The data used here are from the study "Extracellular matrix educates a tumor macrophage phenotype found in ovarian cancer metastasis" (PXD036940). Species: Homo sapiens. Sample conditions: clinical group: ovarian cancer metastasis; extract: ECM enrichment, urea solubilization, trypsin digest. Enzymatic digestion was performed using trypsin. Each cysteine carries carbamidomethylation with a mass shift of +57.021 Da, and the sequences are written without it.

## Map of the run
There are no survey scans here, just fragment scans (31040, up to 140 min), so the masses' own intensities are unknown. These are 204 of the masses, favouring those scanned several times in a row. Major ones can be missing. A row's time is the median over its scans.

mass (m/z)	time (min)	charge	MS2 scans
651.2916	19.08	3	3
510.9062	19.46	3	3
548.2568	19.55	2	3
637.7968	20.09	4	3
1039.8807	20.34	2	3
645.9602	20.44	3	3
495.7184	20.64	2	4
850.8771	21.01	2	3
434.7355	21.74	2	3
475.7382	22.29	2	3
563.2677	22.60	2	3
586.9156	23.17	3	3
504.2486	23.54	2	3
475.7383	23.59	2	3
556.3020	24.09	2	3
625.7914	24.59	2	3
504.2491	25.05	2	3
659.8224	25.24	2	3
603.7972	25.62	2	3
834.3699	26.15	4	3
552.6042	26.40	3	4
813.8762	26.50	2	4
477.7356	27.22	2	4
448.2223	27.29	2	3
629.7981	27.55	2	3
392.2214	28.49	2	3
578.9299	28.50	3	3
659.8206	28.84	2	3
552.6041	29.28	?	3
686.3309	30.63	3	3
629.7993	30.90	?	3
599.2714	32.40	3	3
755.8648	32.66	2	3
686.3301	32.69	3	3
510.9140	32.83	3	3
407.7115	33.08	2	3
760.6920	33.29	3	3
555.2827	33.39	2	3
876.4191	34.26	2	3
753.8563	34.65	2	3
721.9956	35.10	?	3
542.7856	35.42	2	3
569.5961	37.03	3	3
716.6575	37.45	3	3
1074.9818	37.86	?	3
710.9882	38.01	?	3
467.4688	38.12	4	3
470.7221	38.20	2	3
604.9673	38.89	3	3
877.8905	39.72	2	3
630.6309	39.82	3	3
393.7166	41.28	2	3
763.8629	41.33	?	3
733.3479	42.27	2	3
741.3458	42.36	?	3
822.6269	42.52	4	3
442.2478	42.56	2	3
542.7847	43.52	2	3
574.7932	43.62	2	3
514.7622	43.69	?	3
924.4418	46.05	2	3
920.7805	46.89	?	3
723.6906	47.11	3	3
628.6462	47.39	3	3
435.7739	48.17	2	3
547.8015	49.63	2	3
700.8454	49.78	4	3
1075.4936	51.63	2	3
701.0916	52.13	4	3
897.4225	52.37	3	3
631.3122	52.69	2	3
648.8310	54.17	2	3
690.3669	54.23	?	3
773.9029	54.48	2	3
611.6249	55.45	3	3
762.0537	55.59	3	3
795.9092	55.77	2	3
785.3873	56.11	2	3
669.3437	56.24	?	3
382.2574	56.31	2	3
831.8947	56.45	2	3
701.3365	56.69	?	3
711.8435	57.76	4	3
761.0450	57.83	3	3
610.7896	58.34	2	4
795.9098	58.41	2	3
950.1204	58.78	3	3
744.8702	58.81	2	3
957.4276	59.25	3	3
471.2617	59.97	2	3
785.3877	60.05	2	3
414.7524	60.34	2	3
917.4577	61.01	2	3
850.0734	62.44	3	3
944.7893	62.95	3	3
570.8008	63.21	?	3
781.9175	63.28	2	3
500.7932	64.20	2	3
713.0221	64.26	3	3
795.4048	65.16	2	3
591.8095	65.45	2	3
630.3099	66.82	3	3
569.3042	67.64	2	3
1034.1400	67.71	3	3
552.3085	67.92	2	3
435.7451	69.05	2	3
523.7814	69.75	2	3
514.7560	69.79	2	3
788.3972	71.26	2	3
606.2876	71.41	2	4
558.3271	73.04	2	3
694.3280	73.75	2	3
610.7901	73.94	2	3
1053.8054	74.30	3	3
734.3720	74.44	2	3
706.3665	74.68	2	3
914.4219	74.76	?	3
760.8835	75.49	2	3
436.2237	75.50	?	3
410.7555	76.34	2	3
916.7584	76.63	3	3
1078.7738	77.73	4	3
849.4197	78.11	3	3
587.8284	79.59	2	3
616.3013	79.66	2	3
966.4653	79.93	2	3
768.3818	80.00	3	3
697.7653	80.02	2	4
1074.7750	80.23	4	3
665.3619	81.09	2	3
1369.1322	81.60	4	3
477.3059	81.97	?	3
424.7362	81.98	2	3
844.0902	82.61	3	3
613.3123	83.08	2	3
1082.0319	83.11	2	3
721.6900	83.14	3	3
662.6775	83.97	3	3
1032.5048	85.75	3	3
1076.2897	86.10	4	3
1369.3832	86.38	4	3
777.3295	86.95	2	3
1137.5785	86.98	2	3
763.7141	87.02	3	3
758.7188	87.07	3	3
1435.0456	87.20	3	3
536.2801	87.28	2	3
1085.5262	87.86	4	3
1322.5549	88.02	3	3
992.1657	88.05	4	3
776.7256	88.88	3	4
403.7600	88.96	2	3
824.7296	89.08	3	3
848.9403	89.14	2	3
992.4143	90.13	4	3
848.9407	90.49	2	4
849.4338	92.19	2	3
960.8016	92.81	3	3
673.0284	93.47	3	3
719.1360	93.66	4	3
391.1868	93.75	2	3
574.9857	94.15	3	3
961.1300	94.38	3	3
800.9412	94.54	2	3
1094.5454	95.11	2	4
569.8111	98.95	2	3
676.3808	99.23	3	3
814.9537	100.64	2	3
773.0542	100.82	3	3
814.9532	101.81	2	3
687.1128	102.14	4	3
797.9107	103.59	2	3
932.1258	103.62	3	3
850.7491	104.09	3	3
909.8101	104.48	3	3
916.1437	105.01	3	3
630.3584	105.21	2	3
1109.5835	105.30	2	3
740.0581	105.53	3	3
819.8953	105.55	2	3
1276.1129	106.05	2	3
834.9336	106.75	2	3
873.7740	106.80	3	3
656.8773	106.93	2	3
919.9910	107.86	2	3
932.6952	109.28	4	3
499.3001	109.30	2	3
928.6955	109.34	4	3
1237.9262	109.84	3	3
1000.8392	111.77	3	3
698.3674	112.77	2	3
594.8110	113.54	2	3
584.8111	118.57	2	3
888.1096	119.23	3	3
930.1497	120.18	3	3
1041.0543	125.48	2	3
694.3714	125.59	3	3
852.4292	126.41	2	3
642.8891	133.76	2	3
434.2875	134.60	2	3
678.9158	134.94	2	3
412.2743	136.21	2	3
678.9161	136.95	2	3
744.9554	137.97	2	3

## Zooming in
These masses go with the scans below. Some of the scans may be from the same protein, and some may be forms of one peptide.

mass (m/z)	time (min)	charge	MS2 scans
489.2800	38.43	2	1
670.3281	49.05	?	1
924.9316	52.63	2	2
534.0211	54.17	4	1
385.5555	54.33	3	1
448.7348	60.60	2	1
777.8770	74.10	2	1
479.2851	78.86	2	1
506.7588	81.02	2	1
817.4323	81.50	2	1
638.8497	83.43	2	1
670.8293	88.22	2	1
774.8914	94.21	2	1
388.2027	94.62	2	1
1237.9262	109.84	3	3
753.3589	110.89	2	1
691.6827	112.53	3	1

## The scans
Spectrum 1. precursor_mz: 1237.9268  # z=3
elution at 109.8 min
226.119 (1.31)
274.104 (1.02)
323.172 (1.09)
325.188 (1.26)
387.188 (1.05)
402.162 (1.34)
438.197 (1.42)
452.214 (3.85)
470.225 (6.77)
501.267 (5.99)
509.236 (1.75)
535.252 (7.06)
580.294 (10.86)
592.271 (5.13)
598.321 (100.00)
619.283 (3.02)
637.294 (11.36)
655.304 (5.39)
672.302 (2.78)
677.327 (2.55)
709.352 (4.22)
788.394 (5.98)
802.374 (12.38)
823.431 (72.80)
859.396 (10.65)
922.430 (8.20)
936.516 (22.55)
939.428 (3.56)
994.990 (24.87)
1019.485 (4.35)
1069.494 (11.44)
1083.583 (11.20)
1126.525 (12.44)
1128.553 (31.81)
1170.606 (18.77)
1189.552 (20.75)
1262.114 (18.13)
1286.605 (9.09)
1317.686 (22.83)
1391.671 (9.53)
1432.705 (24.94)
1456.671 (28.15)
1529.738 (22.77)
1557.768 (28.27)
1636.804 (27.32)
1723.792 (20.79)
Annotated peaks:
501.267,y4
598.321,y5
823.431,y7
936.516,y8
1083.583,y9
1317.686,y11
1432.705,y12
1636.804,y14
994.990,y18^2
1128.553,y21^2
1262.114,y24^2
274.104,b3
402.162,b5
655.304,b8
922.430,b11
1019.485,b12
1189.552,b14
1286.605,b15
1456.671,b17
1723.792,b20
387.188,y3-NH3
709.352,y6-NH3
637.294,b8-H2O
226.119,PQ internal
323.172,PQP internal
325.188,AGPV internal
438.197,P(ox)GPP(ox)G internal
452.214,PPQE internal
535.252,PP(ox)GPP(ox)G internal
677.327,PQPPQE internal
ID: TGDAGPVGPP(ox)GPP(ox)GPP(ox)GP(ox)PGPPSAGFDFSFLPQPPQEK 0.35; else TGDAGPVGP(ox)PGPP(ox)GPP(ox)GPP(ox)GPPSAGFDFSFLPQPPQEK 0.35

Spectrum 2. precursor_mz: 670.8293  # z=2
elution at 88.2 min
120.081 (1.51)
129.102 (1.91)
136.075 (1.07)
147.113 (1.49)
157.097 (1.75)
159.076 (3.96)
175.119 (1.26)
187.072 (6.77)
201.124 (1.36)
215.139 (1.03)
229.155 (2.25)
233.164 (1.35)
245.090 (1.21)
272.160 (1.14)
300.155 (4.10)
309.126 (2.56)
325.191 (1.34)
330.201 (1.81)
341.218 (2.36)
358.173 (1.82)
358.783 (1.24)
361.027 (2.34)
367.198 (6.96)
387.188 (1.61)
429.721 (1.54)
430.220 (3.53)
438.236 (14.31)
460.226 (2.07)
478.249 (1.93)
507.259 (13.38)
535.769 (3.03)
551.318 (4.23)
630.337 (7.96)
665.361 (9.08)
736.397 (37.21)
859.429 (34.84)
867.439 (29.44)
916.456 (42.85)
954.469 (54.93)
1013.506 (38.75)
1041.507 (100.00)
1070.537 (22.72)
Annotated peaks:
147.113,y1
367.198,y3
438.236,y4
551.318,y5
665.361,y6
736.397,y7
867.439,y8
954.469,y9
1041.507,y10
187.072,b2
300.155,b3
387.188,b4
129.102,y1-H2O
159.076,a2
272.160,a3
201.124,LS internal
136.075,imm(Y)
ID: DALSSMANIAGYK 0.99

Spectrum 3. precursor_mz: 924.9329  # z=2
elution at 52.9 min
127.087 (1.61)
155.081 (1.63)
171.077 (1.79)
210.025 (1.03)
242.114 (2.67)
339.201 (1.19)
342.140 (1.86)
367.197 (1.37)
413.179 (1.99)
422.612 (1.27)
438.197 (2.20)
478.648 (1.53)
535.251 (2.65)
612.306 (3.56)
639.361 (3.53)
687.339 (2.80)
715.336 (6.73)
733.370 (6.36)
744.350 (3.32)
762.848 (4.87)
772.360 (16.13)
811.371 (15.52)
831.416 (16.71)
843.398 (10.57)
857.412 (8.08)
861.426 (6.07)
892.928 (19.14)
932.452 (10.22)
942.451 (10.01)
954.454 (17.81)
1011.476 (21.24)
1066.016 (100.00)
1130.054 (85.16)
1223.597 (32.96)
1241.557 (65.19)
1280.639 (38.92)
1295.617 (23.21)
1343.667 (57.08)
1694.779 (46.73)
Annotated peaks:
715.336,y7
772.360,y8
843.398,y9
1223.597,y13
612.306,y13^2
1280.639,y14
762.848,y16^2
1694.779,y18
155.081,b2
438.197,b5
127.087,a2
339.201,LAGP internal
ID: GPP(ox)GP(ox)MGPP(ox)GLAGPP(ox)GESGR 0.25; else GPP(ox)GPM(ox)GPP(ox)GLAGPP(ox)GESGR 0.05

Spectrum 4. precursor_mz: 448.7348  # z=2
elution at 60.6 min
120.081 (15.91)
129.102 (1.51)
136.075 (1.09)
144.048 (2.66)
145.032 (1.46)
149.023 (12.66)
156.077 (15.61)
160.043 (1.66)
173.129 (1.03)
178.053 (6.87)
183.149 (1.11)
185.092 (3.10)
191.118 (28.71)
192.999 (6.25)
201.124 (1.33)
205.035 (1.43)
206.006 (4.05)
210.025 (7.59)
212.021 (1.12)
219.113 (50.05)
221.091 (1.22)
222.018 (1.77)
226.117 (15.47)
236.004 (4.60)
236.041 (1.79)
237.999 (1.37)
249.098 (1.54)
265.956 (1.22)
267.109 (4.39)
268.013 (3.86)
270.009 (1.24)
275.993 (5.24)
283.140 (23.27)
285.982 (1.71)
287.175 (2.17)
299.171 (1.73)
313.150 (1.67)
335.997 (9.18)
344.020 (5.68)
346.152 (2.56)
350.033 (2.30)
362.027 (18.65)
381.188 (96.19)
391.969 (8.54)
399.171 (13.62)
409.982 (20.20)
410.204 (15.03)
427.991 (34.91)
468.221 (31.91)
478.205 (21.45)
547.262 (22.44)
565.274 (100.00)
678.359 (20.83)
Annotated peaks:
156.077,y1
381.188,y3
468.221,y4
565.274,y5
283.140,y5^2
678.359,y6
219.113,b2
267.109,y2-NH3
547.262,y5-H2O
191.118,a2
185.092,PS internal
226.117,PQ internal
313.150,SPQ internal
410.204,PSPQ internal
120.081,imm(F)
ID: FALPSPQH 0.99

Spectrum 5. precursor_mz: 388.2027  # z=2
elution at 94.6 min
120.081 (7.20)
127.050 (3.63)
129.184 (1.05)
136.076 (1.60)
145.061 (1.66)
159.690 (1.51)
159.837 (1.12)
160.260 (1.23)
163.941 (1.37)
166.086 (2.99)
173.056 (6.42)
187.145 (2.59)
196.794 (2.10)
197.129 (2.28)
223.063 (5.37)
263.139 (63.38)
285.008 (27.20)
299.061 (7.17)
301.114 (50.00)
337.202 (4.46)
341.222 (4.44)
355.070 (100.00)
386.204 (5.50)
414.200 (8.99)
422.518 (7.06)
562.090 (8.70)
Annotated peaks:
166.086,y1
263.139,y2
173.056,b2
301.114,b3
414.200,b4
145.061,a2
386.204,a4
197.129,VP internal
120.081,imm(F)
ID: GDQLVPF 0.95

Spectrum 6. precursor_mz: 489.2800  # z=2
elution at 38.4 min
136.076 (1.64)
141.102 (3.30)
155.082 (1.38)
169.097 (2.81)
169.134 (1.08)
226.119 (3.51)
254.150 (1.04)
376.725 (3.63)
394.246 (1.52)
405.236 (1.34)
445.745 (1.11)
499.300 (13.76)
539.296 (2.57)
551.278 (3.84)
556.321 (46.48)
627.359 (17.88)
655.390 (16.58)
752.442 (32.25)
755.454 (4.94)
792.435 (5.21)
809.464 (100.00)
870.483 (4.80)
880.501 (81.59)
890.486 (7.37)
Annotated peaks:
499.300,y5
556.321,y6
655.390,y7
752.442,y8
376.725,y8^2
809.464,y9
405.236,y9^2
880.501,y10
169.097,b2
226.119,b3
539.296,y6-NH3
792.435,y9-NH3
141.102,a2
155.082,GP internal
254.150,GPV internal
ID: PAGPVGPVGAR 0.99

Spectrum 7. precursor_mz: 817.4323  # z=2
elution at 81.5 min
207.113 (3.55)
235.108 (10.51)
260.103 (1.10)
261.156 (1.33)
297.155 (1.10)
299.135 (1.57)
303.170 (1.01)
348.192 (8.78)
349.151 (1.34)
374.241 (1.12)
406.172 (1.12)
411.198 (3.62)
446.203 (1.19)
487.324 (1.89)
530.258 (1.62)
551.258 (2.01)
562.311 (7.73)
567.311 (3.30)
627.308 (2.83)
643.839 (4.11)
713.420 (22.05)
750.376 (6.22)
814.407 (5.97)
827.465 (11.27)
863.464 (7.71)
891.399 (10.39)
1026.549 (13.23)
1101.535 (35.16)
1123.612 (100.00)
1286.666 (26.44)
Annotated peaks:
261.156,y2
374.241,y3
487.324,y4
713.420,y6
827.465,y7
1026.549,y9
1123.612,y10
562.311,y10^2
1286.666,y11
643.839,y11^2
235.108,b2
348.192,b3
207.113,a2
297.155,PAQ internal
411.198,PAQN internal
567.311,PELLN internal
ID: SFIYPAQNPELLNK 0.99

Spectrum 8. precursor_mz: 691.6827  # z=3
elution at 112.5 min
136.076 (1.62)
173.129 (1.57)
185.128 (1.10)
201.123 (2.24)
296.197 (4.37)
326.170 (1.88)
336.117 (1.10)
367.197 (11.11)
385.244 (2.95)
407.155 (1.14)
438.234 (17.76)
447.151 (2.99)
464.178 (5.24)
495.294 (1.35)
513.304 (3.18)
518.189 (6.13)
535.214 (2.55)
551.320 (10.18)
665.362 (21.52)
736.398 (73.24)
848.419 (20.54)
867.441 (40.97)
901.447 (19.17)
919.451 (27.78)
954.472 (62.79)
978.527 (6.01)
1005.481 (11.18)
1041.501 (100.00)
Relative to scan 2, this peptide measures about 732.38 Da heavier. Recurring here: that scan's y3, y4, y5, y6, y7, y8, y9 and y10. Moved by the same mass: scan 2's b2 to 919.451 (b9 here).
Annotated peaks:
367.197,y3
438.234,y4
551.320,y5
665.362,y6
736.398,y7
867.441,y8
954.472,y9
1041.501,y10
201.123,b2
385.244,b4
513.304,b5
848.419,b8
919.451,b9
296.197,b3-H2O
495.294,b5-H2O
901.447,b9-H2O
173.129,a2
185.128,IA internal
336.117,GYD internal
407.155,GYDA internal
464.178,QGYD internal
136.076,imm(Y)
ID: VTIAQGYDALSSMANIAGYK 0.99

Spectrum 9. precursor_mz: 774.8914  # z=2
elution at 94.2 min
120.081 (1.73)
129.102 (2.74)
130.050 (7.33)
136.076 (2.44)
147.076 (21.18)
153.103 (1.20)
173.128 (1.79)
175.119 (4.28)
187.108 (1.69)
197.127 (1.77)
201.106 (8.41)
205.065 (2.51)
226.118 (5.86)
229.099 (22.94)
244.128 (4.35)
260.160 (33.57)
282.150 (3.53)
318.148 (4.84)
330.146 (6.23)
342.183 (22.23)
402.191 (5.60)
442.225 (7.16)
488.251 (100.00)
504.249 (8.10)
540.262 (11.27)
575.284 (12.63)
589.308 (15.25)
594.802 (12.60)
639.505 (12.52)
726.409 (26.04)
Annotated peaks:
147.076,y1
260.160,y2
488.251,y4
589.308,y5
187.108,b2
244.128,b3
504.249,b5
575.284,b6
130.050,y1-NH3
226.118,b3-H2O
201.106,PM-CO internal
205.065,GM(ox) internal
229.099,PM internal
318.148,GM(ox)I internal
330.146,TPM internal
342.183,PML internal
ID: SVGM(ox)IAGGTGITPMLQ 0.99

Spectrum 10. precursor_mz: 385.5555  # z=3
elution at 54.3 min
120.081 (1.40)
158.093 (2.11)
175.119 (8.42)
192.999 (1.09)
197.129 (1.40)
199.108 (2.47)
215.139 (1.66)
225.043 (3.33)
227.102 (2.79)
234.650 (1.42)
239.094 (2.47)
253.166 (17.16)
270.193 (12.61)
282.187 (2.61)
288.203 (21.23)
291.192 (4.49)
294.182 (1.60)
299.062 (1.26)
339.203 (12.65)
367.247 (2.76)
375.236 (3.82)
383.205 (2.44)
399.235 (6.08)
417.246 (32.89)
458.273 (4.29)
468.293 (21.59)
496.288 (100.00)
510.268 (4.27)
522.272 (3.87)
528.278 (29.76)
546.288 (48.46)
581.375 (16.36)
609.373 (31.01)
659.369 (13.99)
Annotated peaks:
175.119,y1
288.203,y2
417.246,y3
546.288,y4
659.369,y5
270.193,b2
367.247,b3
496.288,b4
609.373,b5
158.093,y1-NH3
399.235,y3-H2O
528.278,y4-H2O
253.166,b2-NH3
468.293,a4
581.375,a5
199.108,PE-CO internal
227.102,PE internal
383.205,RPE internal
ID: LRPELEELR 0.99

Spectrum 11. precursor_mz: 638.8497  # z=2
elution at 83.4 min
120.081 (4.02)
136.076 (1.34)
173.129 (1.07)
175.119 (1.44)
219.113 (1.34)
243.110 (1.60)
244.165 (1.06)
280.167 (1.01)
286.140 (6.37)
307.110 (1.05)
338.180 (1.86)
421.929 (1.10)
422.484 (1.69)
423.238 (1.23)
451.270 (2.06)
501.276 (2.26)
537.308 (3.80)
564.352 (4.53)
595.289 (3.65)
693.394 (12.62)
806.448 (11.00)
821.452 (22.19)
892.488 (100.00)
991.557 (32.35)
Annotated peaks:
175.119,y1
338.180,y2
451.270,y3
564.352,y4
693.394,y5
821.452,y6
892.488,y7
991.557,y8
286.140,b3
136.076,imm(Y)
ID: GDIVAQELLYR 0.99

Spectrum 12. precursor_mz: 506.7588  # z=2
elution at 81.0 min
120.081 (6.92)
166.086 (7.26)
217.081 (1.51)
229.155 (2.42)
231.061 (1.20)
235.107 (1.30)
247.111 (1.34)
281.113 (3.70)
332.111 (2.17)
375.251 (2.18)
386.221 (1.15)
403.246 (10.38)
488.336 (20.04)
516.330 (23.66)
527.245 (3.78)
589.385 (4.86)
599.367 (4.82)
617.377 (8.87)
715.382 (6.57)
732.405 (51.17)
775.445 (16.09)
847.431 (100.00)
Annotated peaks:
166.086,y1
281.113,y2
403.246,b3
516.330,b4
617.377,b5
732.405,b6
847.431,b7
386.221,b3-NH3
599.367,b5-H2O
715.382,b6-NH3
375.251,a3
488.336,a4
589.385,a5
217.081,TD internal
231.061,DD internal
332.111,TDD internal
120.081,imm(F)
ID: RVFITDDF 0.99

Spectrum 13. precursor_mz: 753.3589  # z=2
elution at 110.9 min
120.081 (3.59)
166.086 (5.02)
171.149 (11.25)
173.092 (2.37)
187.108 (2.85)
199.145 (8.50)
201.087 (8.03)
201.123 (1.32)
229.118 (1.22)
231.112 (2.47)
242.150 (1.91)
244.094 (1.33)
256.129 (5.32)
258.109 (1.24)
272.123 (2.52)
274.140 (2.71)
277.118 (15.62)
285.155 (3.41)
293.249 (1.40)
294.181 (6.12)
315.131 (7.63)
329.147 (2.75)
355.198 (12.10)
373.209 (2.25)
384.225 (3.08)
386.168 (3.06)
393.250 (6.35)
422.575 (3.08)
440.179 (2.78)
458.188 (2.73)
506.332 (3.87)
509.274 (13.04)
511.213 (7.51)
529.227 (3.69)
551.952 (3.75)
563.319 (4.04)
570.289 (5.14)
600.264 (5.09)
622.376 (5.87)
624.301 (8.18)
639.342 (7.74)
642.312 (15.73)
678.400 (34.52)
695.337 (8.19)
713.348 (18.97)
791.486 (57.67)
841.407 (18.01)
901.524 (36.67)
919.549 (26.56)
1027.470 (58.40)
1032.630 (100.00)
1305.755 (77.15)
Annotated peaks:
166.086,y1
258.109,b3
329.147,b4
458.188,b5
529.227,b6
642.312,b7
713.348,b8
841.407,b10
1027.470,b12
277.118,y2-H2O
440.179,b5-H2O
511.213,b6-H2O
624.301,b7-H2O
695.337,b8-H2O
244.094,GAD internal
272.123,AAE internal
315.131,AGAD internal
120.081,imm(F)
ID: EGAAEALAAGADIAEF 0.99

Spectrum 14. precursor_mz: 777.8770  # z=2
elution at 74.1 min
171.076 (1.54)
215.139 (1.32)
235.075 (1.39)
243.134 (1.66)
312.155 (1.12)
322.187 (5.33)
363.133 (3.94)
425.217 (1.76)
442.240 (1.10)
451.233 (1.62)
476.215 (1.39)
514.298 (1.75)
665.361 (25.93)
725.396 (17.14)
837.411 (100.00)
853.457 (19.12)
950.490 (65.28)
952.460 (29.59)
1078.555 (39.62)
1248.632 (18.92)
Annotated peaks:
322.187,y2
451.233,y3
665.361,y5
837.411,y7
950.490,y8
1078.555,y9
243.134,b2
1248.632,y11-CH4SO
312.155,b3-H2O
215.139,a2
235.075,SM(ox) internal
363.133,SM(ox)Q internal
476.215,SM(ox)QI internal
ID: LESM(ox)QIGDTIEFR 0.99

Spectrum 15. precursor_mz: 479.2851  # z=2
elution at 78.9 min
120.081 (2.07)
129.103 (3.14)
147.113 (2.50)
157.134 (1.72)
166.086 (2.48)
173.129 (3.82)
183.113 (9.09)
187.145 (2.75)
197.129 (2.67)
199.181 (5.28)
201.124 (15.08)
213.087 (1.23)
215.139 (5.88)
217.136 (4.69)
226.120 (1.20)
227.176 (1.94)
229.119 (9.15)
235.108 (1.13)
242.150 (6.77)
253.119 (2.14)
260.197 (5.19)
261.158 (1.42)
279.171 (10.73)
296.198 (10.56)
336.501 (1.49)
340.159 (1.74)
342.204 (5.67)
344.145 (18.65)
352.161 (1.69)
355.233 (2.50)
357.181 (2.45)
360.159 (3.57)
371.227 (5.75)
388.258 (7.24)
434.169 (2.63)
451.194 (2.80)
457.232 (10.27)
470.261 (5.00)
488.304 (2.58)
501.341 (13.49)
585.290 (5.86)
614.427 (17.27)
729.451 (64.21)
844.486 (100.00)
Annotated peaks:
147.113,y1
260.197,y2
388.258,y3
501.341,y4
614.427,y5
729.451,y6
844.486,y7
229.119,b2
344.145,b3
457.232,b4
129.103,y1-H2O
371.227,y3-NH3
201.124,a2
199.181,LL-CO internal
227.176,LL internal
242.150,LQ internal
342.204,DLL internal
355.233,LLQ internal
470.261,DLLQ internal
ID: LDDLLQLK 0.99

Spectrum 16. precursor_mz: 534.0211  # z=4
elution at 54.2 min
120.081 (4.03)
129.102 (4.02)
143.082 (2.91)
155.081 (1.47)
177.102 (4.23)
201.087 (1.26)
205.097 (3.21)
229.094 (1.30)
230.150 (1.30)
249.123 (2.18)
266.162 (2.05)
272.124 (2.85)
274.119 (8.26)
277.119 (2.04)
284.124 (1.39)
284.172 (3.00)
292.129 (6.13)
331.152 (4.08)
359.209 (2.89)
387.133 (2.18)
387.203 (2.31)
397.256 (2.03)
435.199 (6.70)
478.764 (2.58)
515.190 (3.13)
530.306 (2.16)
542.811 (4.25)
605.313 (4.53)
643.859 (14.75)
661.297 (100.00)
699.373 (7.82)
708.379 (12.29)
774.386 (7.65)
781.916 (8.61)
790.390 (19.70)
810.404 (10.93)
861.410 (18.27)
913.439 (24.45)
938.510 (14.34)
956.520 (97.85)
Annotated peaks:
284.172,y2
397.256,y3
956.520,y8
478.764,y8^2
542.811,y9^2
643.859,y11^2
708.379,y12^2
781.916,y13^2
143.082,b2
272.124,b3
129.102,y1-H2O
266.162,y2-H2O
938.510,y8-H2O
699.373,y12-H2O^2
155.081,PG internal
201.087,AE internal
229.094,GGN internal
230.150,TK internal
249.123,FE-CO internal
277.119,FE internal
284.124,PGE internal
120.081,imm(F)
ID: AAEAGGNFETTKPGELYIHK 0.90

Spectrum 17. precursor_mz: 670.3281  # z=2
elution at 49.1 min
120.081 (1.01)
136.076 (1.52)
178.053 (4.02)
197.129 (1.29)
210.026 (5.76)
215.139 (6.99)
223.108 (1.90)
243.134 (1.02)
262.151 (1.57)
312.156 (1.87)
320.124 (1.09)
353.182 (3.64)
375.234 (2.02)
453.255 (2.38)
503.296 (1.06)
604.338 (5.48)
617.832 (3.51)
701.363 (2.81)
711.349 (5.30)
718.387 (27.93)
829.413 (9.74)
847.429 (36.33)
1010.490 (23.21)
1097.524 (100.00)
Annotated peaks:
262.151,y2
375.234,y3
503.296,y4
604.338,y5
718.387,y6
847.429,y7
1010.490,y8
1097.524,y9
243.134,b2
701.363,y6-NH3
829.413,y7-H2O
312.156,b3-H2O
215.139,a2
136.076,imm(Y)
ID: EISYENTQISR 0.99

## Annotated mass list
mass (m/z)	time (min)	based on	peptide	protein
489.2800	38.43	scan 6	PAGPVGPVGAR	COL1A1
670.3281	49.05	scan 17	EISYENTQISR	UGGT1
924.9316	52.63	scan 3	GPP(ox)GP(ox)MGPP(ox)GLAGPP(ox)GESGR (only a guess)	COL1A1, if the peptide is right
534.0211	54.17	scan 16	AAEAGGNFETTKPGELYIHK	NNT
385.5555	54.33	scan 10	LRPELEELR	CYB5R3
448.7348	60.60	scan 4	FALPSPQH	CYB5R3
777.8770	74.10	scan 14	LESM(ox)QIGDTIEFR	CYB5R3
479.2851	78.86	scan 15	LDDLLQLK	CCT7
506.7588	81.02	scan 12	RVFITDDF	HSP90B1
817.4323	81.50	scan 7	SFIYPAQNPELLNK	NNT
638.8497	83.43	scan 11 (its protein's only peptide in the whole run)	GDIVAQELLYR	MEST (rests on one peptide)
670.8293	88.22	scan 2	DALSSMANIAGYK	NNT
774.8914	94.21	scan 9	SVGM(ox)IAGGTGITPMLQ	CYB5R3
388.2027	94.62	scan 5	GDQLVPF	TMEM43
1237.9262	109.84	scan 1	TGDAGPVGPP(ox)GPP(ox)GPP(ox)GP(ox)PGPPSAGFDFSFLPQPPQEK (only a guess)	COL1A1, if the peptide is right
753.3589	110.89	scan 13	EGAAEALAAGADIAEF	UGGT1
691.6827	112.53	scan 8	VTIAQGYDALSSMANIAGYK	NNT

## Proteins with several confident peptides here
- Scans 2, 7, 8 and 16: 4 peptides of NAD(P) transhydrogenase, mitochondrial (NNT, Q13423). These scans cover residues 153-166, 183-202 and 347-366 of its 1086 residues.
- Scans 4, 9, 10 and 14: 4 peptides of NADH-cytochrome b5 reductase 3 (CYB5R3, P00387). These scans cover residues 62-69, 131-143, 174-189 and 218-226 of its 301 residues.
- Scans 13 and 17: 2 peptides of UDP-glucose:glycoprotein glucosyltransferase 1 (UGGT1, Q9NYU2). These scans cover residues 802-812 and 836-851 of its 1555 residues.